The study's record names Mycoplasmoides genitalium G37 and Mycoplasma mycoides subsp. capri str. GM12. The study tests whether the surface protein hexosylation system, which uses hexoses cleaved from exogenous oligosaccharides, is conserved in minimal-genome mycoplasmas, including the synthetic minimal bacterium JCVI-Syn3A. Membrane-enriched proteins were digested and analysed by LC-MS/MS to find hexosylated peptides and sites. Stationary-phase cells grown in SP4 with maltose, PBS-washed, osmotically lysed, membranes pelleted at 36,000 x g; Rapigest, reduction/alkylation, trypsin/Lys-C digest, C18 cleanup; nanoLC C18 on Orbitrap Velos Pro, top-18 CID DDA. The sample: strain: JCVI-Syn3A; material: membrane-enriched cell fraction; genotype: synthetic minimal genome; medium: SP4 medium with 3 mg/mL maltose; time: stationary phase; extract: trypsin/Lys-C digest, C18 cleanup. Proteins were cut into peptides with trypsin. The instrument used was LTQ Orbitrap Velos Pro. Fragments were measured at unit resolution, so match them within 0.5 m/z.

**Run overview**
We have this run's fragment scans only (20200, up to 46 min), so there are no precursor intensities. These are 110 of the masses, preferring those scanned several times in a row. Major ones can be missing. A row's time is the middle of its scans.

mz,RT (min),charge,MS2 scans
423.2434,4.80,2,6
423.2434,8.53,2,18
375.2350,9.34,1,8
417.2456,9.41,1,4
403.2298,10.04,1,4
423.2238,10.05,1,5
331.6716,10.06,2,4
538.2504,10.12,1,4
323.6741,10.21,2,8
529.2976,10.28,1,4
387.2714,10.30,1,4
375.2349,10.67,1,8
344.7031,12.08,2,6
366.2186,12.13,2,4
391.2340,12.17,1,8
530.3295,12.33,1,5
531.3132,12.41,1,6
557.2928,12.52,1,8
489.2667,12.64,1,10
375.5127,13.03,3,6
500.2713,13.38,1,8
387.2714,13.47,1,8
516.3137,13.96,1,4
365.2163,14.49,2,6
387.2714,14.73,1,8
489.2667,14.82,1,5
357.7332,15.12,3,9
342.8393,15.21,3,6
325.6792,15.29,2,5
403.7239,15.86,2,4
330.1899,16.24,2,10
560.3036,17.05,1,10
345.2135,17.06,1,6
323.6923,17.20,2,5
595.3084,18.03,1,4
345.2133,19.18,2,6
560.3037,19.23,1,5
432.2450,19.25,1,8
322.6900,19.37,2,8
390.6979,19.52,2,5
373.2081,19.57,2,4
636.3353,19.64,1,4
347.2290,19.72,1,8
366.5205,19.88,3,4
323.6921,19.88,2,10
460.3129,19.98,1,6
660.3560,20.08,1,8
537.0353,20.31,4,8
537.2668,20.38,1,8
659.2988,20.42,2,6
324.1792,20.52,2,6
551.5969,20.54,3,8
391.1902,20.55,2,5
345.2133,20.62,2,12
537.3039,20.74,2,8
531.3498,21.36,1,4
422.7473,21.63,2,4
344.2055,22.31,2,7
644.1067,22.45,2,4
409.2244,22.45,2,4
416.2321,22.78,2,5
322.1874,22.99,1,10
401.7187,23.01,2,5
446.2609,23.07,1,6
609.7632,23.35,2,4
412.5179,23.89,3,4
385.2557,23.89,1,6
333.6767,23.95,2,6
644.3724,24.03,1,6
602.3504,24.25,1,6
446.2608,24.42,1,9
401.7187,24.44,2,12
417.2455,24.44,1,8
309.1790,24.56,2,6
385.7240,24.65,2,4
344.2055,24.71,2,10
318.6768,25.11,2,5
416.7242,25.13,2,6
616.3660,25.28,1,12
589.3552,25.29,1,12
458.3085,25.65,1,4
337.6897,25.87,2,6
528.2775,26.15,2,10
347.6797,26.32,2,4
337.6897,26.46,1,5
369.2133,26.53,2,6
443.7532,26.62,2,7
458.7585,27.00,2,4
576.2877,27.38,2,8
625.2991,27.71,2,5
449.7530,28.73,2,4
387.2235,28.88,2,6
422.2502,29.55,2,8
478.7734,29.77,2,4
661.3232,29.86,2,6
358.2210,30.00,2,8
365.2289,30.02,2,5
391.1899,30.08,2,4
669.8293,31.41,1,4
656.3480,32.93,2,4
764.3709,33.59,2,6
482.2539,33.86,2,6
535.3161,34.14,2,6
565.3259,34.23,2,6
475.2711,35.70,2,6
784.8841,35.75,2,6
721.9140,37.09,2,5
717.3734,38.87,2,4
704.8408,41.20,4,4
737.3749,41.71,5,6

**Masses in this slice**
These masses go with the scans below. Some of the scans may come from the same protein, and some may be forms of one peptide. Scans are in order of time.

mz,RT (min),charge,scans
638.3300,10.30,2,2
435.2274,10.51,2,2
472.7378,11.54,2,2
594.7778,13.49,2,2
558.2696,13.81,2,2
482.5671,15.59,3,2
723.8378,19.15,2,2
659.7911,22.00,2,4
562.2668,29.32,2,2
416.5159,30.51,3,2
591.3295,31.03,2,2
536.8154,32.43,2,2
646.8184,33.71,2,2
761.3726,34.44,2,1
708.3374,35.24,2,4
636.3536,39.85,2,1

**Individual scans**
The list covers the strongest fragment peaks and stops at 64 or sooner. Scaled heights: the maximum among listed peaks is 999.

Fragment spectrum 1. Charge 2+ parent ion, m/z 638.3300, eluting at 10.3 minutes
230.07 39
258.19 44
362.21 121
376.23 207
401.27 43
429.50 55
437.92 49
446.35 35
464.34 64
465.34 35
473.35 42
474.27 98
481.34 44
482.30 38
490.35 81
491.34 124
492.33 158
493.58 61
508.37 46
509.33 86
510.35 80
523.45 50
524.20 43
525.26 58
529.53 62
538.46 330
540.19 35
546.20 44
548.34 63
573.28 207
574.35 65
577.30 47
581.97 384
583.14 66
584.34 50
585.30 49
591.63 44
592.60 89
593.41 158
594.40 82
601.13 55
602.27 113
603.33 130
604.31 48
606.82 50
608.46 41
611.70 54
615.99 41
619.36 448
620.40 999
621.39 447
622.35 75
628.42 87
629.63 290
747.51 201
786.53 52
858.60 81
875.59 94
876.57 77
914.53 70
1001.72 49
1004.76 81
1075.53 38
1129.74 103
Candidate sequences:
- ISAEQKEQSQK | 0.99
Protein: Chaperone protein DnaK (dnaK, Q6MT06, Mycoplasma mycoides)
Fragment assignments: 258.19 -> y2-NH3, 362.21 -> y3, 401.27 -> b4, 473.35 -> y4-NH3, 490.35 -> y4, 538.46 -> y9^2+, 581.97 -> y10^2+, 619.36 -> y5, 629.63 -> p-H2O^2+, 747.51 -> y6, 786.53 -> b7, 858.60 -> y7-NH3, 875.59 -> y7, 914.53 -> b8, 1001.72 -> b9, 1004.76 -> y8, 1075.53 -> y9, 1129.74 -> b10

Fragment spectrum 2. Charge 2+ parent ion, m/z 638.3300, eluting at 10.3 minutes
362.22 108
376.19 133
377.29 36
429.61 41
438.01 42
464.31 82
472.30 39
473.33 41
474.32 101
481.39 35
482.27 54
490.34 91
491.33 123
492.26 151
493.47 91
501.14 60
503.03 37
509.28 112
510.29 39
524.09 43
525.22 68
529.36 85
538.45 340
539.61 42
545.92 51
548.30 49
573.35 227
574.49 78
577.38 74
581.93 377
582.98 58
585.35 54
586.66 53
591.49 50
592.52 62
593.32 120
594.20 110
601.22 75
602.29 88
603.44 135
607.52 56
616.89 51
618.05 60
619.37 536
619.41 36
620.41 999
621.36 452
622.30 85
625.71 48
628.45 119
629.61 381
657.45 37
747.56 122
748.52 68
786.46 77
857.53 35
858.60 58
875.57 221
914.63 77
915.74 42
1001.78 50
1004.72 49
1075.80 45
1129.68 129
The same precursor as scan 1 and at about the same time. Recurring here: scan 1's y3, y4, y5, y6, y7, y8, y9^2+ and y10^2+.
Candidate sequences:
- ISAEQKEQSQK | 0.99
Protein: Chaperone protein DnaK (dnaK, Q6MT06, Mycoplasma mycoides)
Fragment assignments: 362.22 -> y3, 472.30 -> y4-H2O, 473.33 -> y4-NH3, 490.34 -> y4, 529.36 -> b5, 538.45 -> y9^2+, 581.93 -> y10^2+, 602.29 -> y5-NH3, 619.37 -> y5, 629.61 -> p-H2O^2+, 657.45 -> b6, 747.56 -> y6, 748.52 -> y6 isotope, 786.46 -> b7, 857.53 -> y7-H2O, 858.60 -> y7-NH3, 875.57 -> y7, 914.63 -> b8, 915.74 -> b8 isotope, 1004.72 -> y8, 1129.68 -> b10

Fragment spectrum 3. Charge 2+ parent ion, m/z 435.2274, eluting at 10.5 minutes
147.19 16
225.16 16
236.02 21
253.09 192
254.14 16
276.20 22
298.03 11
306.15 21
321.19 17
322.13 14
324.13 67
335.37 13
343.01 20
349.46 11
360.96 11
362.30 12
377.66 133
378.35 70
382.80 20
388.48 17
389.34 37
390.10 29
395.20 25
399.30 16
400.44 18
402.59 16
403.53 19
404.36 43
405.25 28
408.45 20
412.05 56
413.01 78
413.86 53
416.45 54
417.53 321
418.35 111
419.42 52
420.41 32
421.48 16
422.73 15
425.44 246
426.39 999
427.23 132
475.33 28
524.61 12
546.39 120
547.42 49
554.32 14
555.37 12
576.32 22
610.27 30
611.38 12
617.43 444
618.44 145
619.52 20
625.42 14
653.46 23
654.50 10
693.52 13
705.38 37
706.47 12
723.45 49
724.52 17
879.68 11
Candidate sequences:
- DHAAASGIK | 0.99
Protein: Dihydrolipoamide acetyltransferase component of pyruvate dehydrogenase complex (pdhC, A0AAE2JT52, Mycoplasma mycoides)
Fragment assignments: 253.09 -> b2, 306.15 -> b3-H2O, 324.13 -> b3, 377.66 -> y8^2+, 395.20 -> b4, 404.36 -> y4, 426.39 -> p-H2O^2+, 475.33 -> y5, 546.39 -> y6, 547.42 -> y6 isotope, 610.27 -> b7, 611.38 -> b7 isotope, 617.43 -> y7, 618.44 -> y7 isotope, 705.38 -> b8-H2O, 706.47 -> b8-H2O isotope, 723.45 -> b8, 724.52 -> b8 isotope

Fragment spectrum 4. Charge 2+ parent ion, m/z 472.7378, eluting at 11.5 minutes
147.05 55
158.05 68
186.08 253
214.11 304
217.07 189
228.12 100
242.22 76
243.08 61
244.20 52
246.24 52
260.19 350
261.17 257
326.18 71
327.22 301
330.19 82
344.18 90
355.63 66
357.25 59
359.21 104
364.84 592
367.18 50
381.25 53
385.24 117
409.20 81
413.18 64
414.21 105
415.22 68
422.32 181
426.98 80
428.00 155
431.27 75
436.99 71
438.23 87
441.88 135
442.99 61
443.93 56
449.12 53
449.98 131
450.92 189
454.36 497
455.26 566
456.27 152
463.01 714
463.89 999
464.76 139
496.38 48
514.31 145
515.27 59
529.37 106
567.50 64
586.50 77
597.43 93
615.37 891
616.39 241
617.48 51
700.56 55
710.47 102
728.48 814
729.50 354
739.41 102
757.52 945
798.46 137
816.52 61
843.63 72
Candidate sequences:
- TDITETHK | 0.99
Protein: Dihydrolipoamide acetyltransferase component of pyruvate dehydrogenase complex (pdhC, A0AAE2JT52, Mycoplasma mycoides)
Fragment assignments: 147.05 -> y1, 217.07 -> b2, 330.19 -> b3, 364.84 -> y6^2+, 367.18 -> y3-H2O, 385.24 -> y3, 422.32 -> y7^2+, 431.27 -> b4, 463.89 -> p-H2O^2+, 496.38 -> y4-H2O, 514.31 -> y4, 515.27 -> y4 isotope, 615.37 -> y5, 616.39 -> y5 isotope, 710.47 -> y6-H2O, 728.48 -> y6, 729.50 -> y6 isotope, 798.46 -> b7

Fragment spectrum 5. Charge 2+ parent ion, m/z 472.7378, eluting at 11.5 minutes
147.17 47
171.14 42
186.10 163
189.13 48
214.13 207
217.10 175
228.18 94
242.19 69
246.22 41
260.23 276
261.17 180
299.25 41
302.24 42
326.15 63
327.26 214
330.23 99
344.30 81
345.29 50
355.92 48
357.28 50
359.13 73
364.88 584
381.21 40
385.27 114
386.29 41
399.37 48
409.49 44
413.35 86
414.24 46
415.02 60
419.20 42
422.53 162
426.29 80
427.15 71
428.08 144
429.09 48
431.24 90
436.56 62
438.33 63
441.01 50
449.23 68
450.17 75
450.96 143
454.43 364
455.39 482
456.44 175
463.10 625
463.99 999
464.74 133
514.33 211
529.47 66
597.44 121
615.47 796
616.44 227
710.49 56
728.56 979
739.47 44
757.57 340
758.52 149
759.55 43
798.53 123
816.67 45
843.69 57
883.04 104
The same precursor as scan 4 and at about the same time. The peaks in common include scan 4's b7, y1, y3, y4, y5, y6, y6^2+ and y7^2+.
Candidate sequences:
- TDITETHK | 0.99
Protein: Dihydrolipoamide acetyltransferase component of pyruvate dehydrogenase complex (pdhC, A0AAE2JT52, Mycoplasma mycoides)
Fragment assignments: 147.17 -> y1, 189.13 -> a2, 217.10 -> b2, 302.24 -> a3, 330.23 -> b3, 364.88 -> y6^2+, 385.27 -> y3, 386.29 -> y3 isotope, 413.35 -> b4-H2O, 422.53 -> y7^2+, 431.24 -> b4, 463.99 -> p-H2O^2+, 514.33 -> y4, 597.44 -> y5-H2O, 615.47 -> y5, 616.44 -> y5 isotope, 710.49 -> y6-H2O, 728.56 -> y6, 798.53 -> b7

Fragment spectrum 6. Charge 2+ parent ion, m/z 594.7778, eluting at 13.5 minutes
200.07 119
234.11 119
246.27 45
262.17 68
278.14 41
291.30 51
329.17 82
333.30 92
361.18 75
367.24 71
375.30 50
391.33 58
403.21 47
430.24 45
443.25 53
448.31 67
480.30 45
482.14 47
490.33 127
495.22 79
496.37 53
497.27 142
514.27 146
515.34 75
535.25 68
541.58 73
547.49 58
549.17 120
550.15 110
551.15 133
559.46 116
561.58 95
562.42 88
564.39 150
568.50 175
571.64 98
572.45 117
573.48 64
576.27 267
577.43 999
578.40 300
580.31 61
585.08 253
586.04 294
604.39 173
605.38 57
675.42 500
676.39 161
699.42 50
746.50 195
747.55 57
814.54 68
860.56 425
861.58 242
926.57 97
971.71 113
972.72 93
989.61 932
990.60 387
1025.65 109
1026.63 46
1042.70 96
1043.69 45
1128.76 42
Candidate sequences:
- AQENAANDEVK | 0.99
Protein: Chaperone protein DnaK (dnaK, Q6MT06, Mycoplasma mycoides)
Fragment assignments: 200.07 -> b2, 246.27 -> y2, 329.17 -> b3, 375.30 -> y3, 443.25 -> b4, 490.33 -> y4, 495.22 -> y9^2+, 497.27 -> b5-NH3, 514.27 -> b5, 559.46 -> y10^2+, 586.04 -> p-H2O^2+, 604.39 -> y5, 605.38 -> y5 isotope, 675.42 -> y6, 676.39 -> y6 isotope, 699.42 -> b7, 746.50 -> y7, 747.55 -> y7 isotope, 814.54 -> b8, 860.56 -> y8, 861.58 -> y8 isotope, 989.61 -> y9, 990.60 -> y9 isotope

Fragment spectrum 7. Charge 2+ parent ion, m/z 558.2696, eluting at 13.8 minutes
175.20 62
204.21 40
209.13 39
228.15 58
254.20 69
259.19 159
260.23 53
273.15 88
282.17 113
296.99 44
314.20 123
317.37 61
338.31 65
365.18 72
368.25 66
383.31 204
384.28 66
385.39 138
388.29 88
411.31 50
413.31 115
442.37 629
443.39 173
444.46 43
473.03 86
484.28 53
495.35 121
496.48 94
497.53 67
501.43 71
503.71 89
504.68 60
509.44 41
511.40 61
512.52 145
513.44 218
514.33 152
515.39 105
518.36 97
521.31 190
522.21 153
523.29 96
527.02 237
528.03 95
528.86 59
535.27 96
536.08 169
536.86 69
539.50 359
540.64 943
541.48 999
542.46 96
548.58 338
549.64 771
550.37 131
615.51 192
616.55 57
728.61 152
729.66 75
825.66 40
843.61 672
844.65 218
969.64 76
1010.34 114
Relative to scan 4, the neutral mass is about 171.06 Da heavier. The peaks in common include that scan's y3, y5 and y6. Shifted by that mass: that scan's b2 to 388.29 (b3 here), b3 to 501.43 (b4 here), b7 to 969.64 (b8 here).
Candidate sequences:
- (cam)-NTDITETHK | 0.75
Protein: Dihydrolipoamide acetyltransferase component of pyruvate dehydrogenase complex (pdhC, A0AAE2JT52, Mycoplasma mycoides), if the peptide is right
Fragment assignments: 273.15 -> b2, 368.25 -> y3-NH3, 385.39 -> y3, 388.29 -> b3, 473.03 -> y8^2+, 484.28 -> b4-NH3, 501.43 -> b4, 549.64 -> p-H2O^2+, 615.51 -> y5, 616.55 -> y5 isotope, 728.61 -> y6, 729.66 -> y6 isotope, 825.66 -> y7-H2O, 843.61 -> y7, 844.65 -> y7 isotope, 969.64 -> b8

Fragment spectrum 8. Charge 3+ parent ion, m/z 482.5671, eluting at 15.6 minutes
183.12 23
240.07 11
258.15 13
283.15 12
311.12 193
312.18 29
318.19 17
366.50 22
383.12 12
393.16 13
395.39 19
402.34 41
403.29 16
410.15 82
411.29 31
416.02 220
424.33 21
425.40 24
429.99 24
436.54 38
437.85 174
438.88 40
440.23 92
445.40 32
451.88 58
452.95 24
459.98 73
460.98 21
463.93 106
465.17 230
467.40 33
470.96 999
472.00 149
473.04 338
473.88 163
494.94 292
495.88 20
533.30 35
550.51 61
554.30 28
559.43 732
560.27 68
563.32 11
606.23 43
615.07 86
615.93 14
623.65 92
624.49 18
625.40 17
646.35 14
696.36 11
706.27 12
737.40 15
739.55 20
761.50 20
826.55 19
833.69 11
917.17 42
Candidate sequences:
- EAQENAANDEVKK | 0.99
Protein: Chaperone protein DnaK (dnaK, Q6MT06, Mycoplasma mycoides)
Fragment assignments: 183.12 -> b2-H2O, 311.12 -> b3-H2O, 402.34 -> y7^2+, 416.02 -> y11^3+, 437.85 -> y8^2+, 440.23 -> b4-H2O, 494.94 -> y9^2+, 554.30 -> b5-H2O, 559.43 -> y10^2+, 623.65 -> y11^2+

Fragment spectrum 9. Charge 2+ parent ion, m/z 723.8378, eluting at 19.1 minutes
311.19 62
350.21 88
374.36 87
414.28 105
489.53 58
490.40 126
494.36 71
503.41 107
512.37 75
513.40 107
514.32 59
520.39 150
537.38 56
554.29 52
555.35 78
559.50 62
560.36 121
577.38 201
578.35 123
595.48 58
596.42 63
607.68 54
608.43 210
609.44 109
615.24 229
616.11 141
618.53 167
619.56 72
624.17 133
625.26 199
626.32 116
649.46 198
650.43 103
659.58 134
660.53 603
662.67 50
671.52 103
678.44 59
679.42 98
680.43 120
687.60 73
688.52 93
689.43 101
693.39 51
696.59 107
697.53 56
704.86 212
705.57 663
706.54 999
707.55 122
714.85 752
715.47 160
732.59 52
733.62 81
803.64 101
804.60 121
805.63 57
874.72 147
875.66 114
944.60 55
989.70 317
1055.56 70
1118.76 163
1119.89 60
Candidate sequences:
- EAQENAAN(deam)DEVKK | 0.90
Protein: Chaperone protein DnaK (dnaK, Q6MT06, Mycoplasma mycoides)
Fragment assignments: 311.19 -> b3-H2O, 374.36 -> y3, 503.41 -> y4, 554.29 -> b5-H2O, 555.35 -> b5-NH3, 618.53 -> y5, 619.56 -> y5 isotope, 624.17 -> y11^2+, 659.58 -> y12^2+, 696.59 -> b7-H2O, 714.85 -> p-H2O^2+, 733.62 -> y6, 804.60 -> y7, 805.63 -> y7 isotope, 944.60 -> b9, 989.70 -> y9, 1055.56 -> b10-H2O, 1118.76 -> y10, 1119.89 -> y10 isotope

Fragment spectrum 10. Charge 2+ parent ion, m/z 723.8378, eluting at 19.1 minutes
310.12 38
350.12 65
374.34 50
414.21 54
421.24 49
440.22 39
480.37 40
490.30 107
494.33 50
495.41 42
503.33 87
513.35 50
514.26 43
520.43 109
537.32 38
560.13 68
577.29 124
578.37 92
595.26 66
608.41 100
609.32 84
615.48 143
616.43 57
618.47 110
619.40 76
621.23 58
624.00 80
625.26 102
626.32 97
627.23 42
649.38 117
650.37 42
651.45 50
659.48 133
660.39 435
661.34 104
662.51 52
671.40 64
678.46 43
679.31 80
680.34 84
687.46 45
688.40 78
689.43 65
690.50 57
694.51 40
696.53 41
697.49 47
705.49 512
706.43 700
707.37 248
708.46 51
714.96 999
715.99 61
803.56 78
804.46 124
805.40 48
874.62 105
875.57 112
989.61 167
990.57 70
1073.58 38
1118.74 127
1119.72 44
The same precursor as scan 9 and at about the same time. Shared peaks include scan 9's y3, y4, y5, y7, y9, y10, y11^2+ and y12^2+.
Candidate sequences:
- EAQENAAN(deam)DEVKK | 0.85
- EAQEN(deam)AANDEVKK | 0.05
Localization is not certain.
Protein: Chaperone protein DnaK (dnaK, Q6MT06, Mycoplasma mycoides)
Fragment assignments (first sequence): 374.34 -> y3, 440.22 -> b4-H2O, 503.33 -> y4, 618.47 -> y5, 624.00 -> y11^2+, 659.48 -> y12^2+, 714.96 -> p-H2O^2+, 804.46 -> y7, 805.40 -> y7 isotope, 875.57 -> y8, 989.61 -> y9, 990.57 -> y9 isotope, 1073.58 -> b10, 1118.74 -> y10, 1119.72 -> y10 isotope

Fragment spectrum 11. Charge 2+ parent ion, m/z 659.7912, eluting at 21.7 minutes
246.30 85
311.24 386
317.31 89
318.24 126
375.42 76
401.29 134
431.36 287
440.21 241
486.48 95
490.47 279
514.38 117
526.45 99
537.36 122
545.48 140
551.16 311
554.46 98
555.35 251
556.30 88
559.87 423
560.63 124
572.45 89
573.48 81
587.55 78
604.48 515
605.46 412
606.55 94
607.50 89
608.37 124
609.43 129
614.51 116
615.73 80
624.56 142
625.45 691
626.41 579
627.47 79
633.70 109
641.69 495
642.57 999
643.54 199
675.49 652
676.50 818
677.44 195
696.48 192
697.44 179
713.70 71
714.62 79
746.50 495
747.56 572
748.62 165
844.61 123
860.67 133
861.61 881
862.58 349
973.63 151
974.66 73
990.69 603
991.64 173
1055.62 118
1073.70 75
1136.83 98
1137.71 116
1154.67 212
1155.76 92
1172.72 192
Compared with scan 9, this peptide measures about 128.09 Da lighter. Moved by the same mass: that scan's y3 to 246.30 (y2 here), y4 to 375.42 (y3 here), y5 to 490.47 (y4 here), y7 to 676.50 (y6 here), y9 to 861.61 (y8 here).
Candidate sequences:
- EAQENAAN(deam)DEVK | 0.90
- EAQEN(deam)AANDEVK | 0.05
Localization is not certain.
Protein: Chaperone protein DnaK (dnaK, Q6MT06, Mycoplasma mycoides)
Fragment assignments (first sequence): 246.30 -> y2, 311.24 -> b3-H2O, 375.42 -> y3, 431.36 -> y8^2+, 490.47 -> y4, 554.46 -> b5-H2O, 555.35 -> b5-NH3, 556.30 -> b5-NH3 isotope, 559.87 -> y10^2+, 572.45 -> b5, 587.55 -> y5-H2O, 625.45 -> b6-H2O, 676.50 -> y6, 677.44 -> y6 isotope, 696.48 -> b7-H2O, 714.62 -> b7, 747.56 -> y7, 748.62 -> y7 isotope, 861.61 -> y8, 862.58 -> y8 isotope, 973.63 -> y9-NH3, 974.66 -> y9-NH3 isotope, 990.69 -> y9, 991.64 -> y9 isotope, 1055.62 -> b10-H2O, 1073.70 -> b10, 1154.67 -> b11-H2O, 1155.76 -> b11-H2O isotope, 1172.72 -> b11 or y11-NH3

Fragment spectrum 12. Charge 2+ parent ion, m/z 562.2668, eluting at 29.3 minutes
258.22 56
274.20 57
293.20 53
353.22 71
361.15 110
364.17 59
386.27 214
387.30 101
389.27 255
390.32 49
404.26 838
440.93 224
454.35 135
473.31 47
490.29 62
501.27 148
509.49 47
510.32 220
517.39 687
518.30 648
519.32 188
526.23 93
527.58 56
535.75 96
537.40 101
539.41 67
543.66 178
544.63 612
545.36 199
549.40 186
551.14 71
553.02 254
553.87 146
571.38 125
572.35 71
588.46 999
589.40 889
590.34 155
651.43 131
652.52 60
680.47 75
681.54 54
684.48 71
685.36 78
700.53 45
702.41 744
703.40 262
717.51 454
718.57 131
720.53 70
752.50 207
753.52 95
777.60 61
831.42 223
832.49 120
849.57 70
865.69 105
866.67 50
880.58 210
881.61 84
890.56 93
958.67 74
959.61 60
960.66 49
Candidate sequences:
- ENYEALEQK | 0.99
Protein: Chaperone protein DnaK (dnaK, Q6MT06, Mycoplasma mycoides)
Fragment assignments: 258.22 -> y2-NH3, 386.27 -> y3-H2O, 389.27 -> b3-H2O, 404.26 -> y3, 440.93 -> y7^2+, 517.39 -> y4, 571.38 -> y5-NH3, 588.46 -> y5, 700.53 -> y6-NH3, 702.41 -> b6-H2O, 717.51 -> y6, 718.57 -> y6 isotope, 720.53 -> b6, 831.42 -> b7-H2O, 849.57 -> b7, 880.58 -> y7, 881.61 -> y7 isotope

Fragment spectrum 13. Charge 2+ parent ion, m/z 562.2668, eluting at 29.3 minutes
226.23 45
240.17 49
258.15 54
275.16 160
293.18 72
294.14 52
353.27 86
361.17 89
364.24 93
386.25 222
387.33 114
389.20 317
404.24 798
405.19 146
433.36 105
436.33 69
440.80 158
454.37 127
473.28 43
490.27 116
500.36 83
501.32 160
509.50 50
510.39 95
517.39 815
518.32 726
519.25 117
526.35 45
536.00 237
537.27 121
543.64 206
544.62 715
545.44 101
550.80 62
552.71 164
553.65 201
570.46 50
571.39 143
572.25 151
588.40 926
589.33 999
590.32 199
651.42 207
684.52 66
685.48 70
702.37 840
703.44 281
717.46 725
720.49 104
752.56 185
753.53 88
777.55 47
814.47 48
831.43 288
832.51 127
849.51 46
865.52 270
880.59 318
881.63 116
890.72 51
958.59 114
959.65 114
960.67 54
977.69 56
The same precursor as scan 12 and at about the same time. Shared peaks include scan 12's b6, b7, y3, y4, y5, y6, y7 and y7^2+.
Candidate sequences:
- ENYEALEQK | 0.99
Protein: Chaperone protein DnaK (dnaK, Q6MT06, Mycoplasma mycoides)
Fragment assignments: 226.23 -> b2-H2O, 258.15 -> y2-NH3, 275.16 -> y2, 386.25 -> y3-H2O, 389.20 -> b3-H2O, 404.24 -> y3, 405.19 -> y3 isotope, 440.80 -> y7^2+, 500.36 -> y4-NH3, 517.39 -> y4, 570.46 -> y5-H2O, 571.39 -> y5-NH3, 588.40 -> y5, 589.33 -> b5-H2O, 590.32 -> b5-H2O isotope, 702.37 -> b6-H2O, 703.44 -> b6-H2O isotope, 717.46 -> y6, 720.49 -> b6, 831.43 -> b7-H2O, 832.51 -> b7-H2O isotope, 849.51 -> b7, 880.59 -> y7, 881.63 -> y7 isotope

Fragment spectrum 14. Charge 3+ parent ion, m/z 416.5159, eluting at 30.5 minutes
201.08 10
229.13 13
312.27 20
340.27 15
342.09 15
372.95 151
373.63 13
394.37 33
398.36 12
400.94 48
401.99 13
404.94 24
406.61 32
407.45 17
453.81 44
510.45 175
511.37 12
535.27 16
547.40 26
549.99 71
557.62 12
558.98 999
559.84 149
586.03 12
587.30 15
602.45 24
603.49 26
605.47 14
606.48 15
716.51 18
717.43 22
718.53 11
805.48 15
Candidate sequences:
- MPLSMTC(cam)DHR | 0.99
Protein: Dihydrolipoamide acetyltransferase component of pyruvate dehydrogenase complex (pdhC, A0AAE2JT52, Mycoplasma mycoides)
Fragment assignments: 312.27 -> y2, 372.95 -> y9^3+, 453.81 -> y7^2+, 510.45 -> y8^2+, 558.98 -> y9^2+

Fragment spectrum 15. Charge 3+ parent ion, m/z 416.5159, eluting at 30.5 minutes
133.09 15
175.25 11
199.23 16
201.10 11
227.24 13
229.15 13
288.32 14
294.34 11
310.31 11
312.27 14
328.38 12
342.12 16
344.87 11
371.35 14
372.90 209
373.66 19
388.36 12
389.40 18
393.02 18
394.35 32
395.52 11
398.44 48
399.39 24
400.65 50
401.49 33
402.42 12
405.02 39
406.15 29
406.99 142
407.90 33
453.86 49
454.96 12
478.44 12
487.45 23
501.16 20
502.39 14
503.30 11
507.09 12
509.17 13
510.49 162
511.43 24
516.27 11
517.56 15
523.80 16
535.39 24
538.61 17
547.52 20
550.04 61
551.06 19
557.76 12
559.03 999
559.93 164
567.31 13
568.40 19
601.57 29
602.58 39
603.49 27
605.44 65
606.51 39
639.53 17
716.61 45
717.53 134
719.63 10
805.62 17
The same precursor as scan 14 and at about the same time. Shared peaks include that scan's y7^2+, y8^2+, y9^2+ and y9^3+.
Candidate sequences:
- MPLSMTC(cam)DHR | 0.99
Protein: Dihydrolipoamide acetyltransferase component of pyruvate dehydrogenase complex (pdhC, A0AAE2JT52, Mycoplasma mycoides)
Fragment assignments: 372.90 -> y9^3+, 453.86 -> y7^2+, 510.49 -> y8^2+, 559.03 -> y9^2+

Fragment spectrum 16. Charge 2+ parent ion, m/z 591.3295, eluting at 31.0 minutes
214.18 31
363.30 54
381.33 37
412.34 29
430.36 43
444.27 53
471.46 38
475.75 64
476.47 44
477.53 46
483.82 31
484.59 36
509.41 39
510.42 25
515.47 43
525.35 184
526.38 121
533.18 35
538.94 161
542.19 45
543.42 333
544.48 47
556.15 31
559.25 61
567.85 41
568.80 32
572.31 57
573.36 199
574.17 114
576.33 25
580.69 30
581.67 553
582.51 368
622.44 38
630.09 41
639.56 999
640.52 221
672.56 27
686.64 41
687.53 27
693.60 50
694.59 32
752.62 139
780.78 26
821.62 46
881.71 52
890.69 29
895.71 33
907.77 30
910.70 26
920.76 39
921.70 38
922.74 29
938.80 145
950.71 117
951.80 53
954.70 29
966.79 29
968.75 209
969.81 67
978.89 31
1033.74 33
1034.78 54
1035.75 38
Candidate sequences:
- VNSEIPAPVAGK | 0.99
Protein: Dihydrolipoamide acetyltransferase component of pyruvate dehydrogenase complex (pdhC, A0AAE2JT52, Mycoplasma mycoides)
Fragment assignments: 214.18 -> b2, 412.34 -> b4-H2O, 430.36 -> b4, 471.46 -> y5, 515.47 -> a5, 525.35 -> b5-H2O, 543.42 -> b5, 544.48 -> b5 isotope, 639.56 -> y7, 640.52 -> b6, 693.60 -> b7-H2O, 752.62 -> y8, 881.71 -> y9, 890.69 -> b9-NH3, 907.77 -> b9, 950.71 -> y10-H2O or a10, 968.75 -> y10, 969.81 -> y10 isotope, 1035.75 -> b11

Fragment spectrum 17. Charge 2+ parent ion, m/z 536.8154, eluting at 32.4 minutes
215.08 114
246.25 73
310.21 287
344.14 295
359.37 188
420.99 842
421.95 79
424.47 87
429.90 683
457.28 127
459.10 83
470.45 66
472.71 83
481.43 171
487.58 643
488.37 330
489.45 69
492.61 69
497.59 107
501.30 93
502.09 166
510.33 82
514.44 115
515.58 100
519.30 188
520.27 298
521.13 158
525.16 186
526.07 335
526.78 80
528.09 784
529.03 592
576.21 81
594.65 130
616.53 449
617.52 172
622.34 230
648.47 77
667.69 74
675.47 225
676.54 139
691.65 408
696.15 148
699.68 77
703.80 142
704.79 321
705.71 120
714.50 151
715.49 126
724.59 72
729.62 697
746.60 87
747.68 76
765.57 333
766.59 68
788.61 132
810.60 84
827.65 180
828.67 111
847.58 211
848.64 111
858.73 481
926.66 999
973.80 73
Candidate sequences:
- VDEIKELVK | 0.99
Protein: Chaperone protein DnaK (dnaK, Q6MT06, Mycoplasma mycoides)
Fragment assignments: 215.08 -> b2, 246.25 -> y2, 344.14 -> b3, 359.37 -> y3, 429.90 -> y7^2+, 457.28 -> b4, 470.45 -> y4-H2O, 487.58 -> y8^2+, 528.09 -> p-H2O^2+, 616.53 -> y5, 617.52 -> y5 isotope, 714.50 -> b6, 729.62 -> y6, 810.60 -> b7-NH3, 827.65 -> b7, 828.67 -> b7 isotope, 858.73 -> y7, 926.66 -> b8, 973.80 -> y8

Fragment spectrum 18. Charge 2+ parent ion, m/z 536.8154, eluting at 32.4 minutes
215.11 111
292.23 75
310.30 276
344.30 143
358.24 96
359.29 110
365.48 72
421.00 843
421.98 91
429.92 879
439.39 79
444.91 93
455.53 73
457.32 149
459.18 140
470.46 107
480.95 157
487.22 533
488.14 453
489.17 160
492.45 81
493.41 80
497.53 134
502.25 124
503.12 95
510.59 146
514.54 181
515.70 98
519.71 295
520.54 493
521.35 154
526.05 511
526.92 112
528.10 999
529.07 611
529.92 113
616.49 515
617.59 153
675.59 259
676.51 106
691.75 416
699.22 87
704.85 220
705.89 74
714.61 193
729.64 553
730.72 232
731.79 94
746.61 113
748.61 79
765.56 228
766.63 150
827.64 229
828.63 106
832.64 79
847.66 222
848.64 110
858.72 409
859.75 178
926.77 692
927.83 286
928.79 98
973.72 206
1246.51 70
The same precursor as scan 17 and at about the same time. Recurring here: that scan's b7, b8, y3, y5, y6, y7, y7^2+ and y8.
Candidate sequences:
- VDEIKELVK | 0.99
Protein: Chaperone protein DnaK (dnaK, Q6MT06, Mycoplasma mycoides)
Fragment assignments: 344.30 -> b3, 359.29 -> y3, 365.48 -> y6^2+, 429.92 -> y7^2+, 439.39 -> b4-H2O, 457.32 -> b4, 470.46 -> y4-H2O, 528.10 -> p-H2O^2+, 616.49 -> y5, 617.59 -> y5 isotope, 714.61 -> b6, 729.64 -> y6, 730.72 -> y6 isotope, 827.64 -> b7, 828.63 -> b7 isotope, 858.72 -> y7, 859.75 -> y7 isotope, 926.77 -> b8, 927.83 -> b8 isotope, 973.72 -> y8

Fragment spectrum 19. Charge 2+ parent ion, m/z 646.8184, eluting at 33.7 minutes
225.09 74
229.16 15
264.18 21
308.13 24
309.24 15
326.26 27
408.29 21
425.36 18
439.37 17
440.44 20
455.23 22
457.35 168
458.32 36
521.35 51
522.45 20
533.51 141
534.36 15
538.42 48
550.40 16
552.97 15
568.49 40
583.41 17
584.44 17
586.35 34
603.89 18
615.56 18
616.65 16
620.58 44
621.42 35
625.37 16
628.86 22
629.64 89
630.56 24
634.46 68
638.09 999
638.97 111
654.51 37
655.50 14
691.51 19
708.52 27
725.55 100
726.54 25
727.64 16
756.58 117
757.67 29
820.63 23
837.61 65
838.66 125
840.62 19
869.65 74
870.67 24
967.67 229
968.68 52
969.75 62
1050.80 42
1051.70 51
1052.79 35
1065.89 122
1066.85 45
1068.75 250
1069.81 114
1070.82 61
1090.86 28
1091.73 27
Candidate sequences:
- SHTEIAAFTGMK | 0.99
Protein: Dihydrolipoamide acetyltransferase component of pyruvate dehydrogenase complex (pdhC, A0AAE2JT52, Mycoplasma mycoides)
Fragment assignments: 225.09 -> b2, 326.26 -> b3, 455.23 -> b4, 568.49 -> b5, 638.09 -> p-H2O^2+, 654.51 -> y6, 655.50 -> y6 isotope, 708.52 -> y7-NH3, 725.55 -> y7, 726.54 -> y7 isotope, 820.63 -> y8-H2O, 838.66 -> y8, 967.67 -> y9, 968.68 -> y9 isotope, 1050.80 -> y10-H2O, 1051.70 -> y10-NH3, 1052.79 -> y10-NH3 isotope, 1068.75 -> y10, 1069.81 -> y10 isotope

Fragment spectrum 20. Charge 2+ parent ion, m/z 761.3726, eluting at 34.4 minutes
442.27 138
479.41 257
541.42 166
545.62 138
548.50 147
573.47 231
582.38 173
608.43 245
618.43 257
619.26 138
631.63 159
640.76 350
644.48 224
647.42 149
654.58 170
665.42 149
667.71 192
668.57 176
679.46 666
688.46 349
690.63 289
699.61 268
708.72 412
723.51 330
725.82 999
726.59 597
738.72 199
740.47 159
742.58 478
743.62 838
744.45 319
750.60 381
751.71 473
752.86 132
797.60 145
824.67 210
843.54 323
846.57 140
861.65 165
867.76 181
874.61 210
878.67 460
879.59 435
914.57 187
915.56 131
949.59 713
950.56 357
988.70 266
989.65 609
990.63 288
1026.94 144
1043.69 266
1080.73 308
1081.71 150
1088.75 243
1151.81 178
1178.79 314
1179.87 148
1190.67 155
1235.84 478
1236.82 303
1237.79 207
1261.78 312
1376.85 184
Candidate sequences:
- LEQAMAQAAEFANK | 0.99
Protein: Chaperone protein DnaK (dnaK, Q6MT06, Mycoplasma mycoides)
Fragment assignments: 442.27 -> b4, 479.41 -> y4, 573.47 -> b5, 608.43 -> y5, 640.76 -> y12^2+, 644.48 -> b6, 679.46 -> y6, 750.60 -> y7, 843.54 -> b8, 861.65 -> y8-NH3, 878.67 -> y8, 914.57 -> b9, 915.56 -> b9 isotope, 949.59 -> y9, 950.56 -> y9 isotope, 1043.69 -> b10, 1080.73 -> y10, 1081.71 -> y10 isotope, 1151.81 -> y11, 1190.67 -> b11, 1261.78 -> b12

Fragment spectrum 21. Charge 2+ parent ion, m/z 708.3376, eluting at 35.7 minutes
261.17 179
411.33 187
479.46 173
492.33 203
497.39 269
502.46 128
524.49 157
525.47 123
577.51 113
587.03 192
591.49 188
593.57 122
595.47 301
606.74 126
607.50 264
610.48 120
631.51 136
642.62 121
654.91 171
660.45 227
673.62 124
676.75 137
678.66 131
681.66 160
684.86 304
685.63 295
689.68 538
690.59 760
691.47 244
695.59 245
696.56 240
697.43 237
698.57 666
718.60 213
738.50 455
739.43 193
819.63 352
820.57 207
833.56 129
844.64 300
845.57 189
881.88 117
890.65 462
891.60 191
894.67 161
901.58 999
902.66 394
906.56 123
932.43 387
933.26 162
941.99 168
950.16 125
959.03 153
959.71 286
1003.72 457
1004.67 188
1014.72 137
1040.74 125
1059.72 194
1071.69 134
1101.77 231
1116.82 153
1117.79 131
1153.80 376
Candidate sequences:
- EGQSLYFVETDK | 0.90
Protein: Dihydrolipoamide acetyltransferase component of pyruvate dehydrogenase complex (pdhC, A0AAE2JT52, Mycoplasma mycoides)
Fragment assignments: 492.33 -> y4, 497.39 -> b5-H2O, 591.49 -> y5, 660.45 -> b6-H2O, 738.50 -> y6, 739.43 -> y6 isotope, 901.58 -> y7, 902.66 -> y7 isotope, 906.56 -> b8-H2O, 1014.72 -> y8, 1101.77 -> y9

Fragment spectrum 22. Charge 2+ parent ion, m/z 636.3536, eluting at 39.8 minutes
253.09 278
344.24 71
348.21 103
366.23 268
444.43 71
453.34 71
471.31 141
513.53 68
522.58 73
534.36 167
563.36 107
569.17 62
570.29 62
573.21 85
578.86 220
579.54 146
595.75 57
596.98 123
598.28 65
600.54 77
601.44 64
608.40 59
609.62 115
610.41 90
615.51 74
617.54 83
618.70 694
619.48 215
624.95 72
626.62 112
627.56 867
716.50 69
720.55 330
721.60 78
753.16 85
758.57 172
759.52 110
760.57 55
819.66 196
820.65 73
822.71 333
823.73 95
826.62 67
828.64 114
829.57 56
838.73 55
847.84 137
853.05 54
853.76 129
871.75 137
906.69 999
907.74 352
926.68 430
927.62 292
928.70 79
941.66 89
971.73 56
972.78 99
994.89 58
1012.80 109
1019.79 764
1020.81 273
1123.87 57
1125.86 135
Candidate sequences:
- DHLSVFEIAIK | 0.99
Protein: Dihydrolipoamide acetyltransferase component of pyruvate dehydrogenase complex (pdhC, A0AAE2JT52, Mycoplasma mycoides)
Fragment assignments: 253.09 -> b2, 348.21 -> b3-H2O, 366.23 -> b3, 444.43 -> y4, 453.34 -> b4, 534.36 -> b5-H2O, 627.56 -> p-H2O^2+, 720.55 -> y6, 721.60 -> y6 isotope, 819.66 -> y7, 820.65 -> y7 isotope, 828.64 -> b7, 829.57 -> b7 isotope, 906.69 -> y8, 907.74 -> y8 isotope, 941.66 -> b8, 1012.80 -> b9, 1019.79 -> y9, 1020.81 -> y9 isotope, 1125.86 -> b10

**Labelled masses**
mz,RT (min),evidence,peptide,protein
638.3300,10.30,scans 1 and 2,ISAEQKEQSQK,dnaK
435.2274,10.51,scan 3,DHAAASGIK,pdhC
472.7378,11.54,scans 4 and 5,TDITETHK,pdhC
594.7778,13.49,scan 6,AQENAANDEVK,dnaK
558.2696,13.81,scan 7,(cam)-NTDITETHK (uncertain),"pdhC, if the peptide is right"
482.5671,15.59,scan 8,EAQENAANDEVKK,dnaK
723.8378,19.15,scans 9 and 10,EAQENAAN(deam)DEVKK,dnaK
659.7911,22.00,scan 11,EAQENAAN(deam)DEVK (site uncertain),dnaK
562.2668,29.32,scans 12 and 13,ENYEALEQK,dnaK
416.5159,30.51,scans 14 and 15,MPLSMTC(cam)DHR,pdhC
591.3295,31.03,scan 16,VNSEIPAPVAGK,pdhC
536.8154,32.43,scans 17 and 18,VDEIKELVK,dnaK
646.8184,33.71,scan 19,SHTEIAAFTGMK,pdhC
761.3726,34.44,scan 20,LEQAMAQAAEFANK,dnaK
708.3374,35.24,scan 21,EGQSLYFVETDK,pdhC
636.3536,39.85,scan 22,DHLSVFEIAIK,pdhC

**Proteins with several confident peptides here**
- Scans 1, 2, 6, 8, 9, 10, 11, 12, 13, 17, 18 and 20: 7 peptides of Chaperone protein DnaK (dnaK, Q6MT06, Mycoplasma mycoides). These scans cover residues 490-502, 529-539, 541-549, 551-559 and 563-576 of its 591 residues.
- Scans 3, 4, 5, 14, 15, 16, 19, 21 and 22: 7 peptides of Dihydrolipoamide acetyltransferase component of pyruvate dehydrogenase complex (pdhC, A0AAE2JT52, Mycoplasma mycoides). These scans cover residues 31-54, 219-230, 232-239, 246-254, 313-323 and 393-402 of its 428 residues. Scan 7 may belong here too.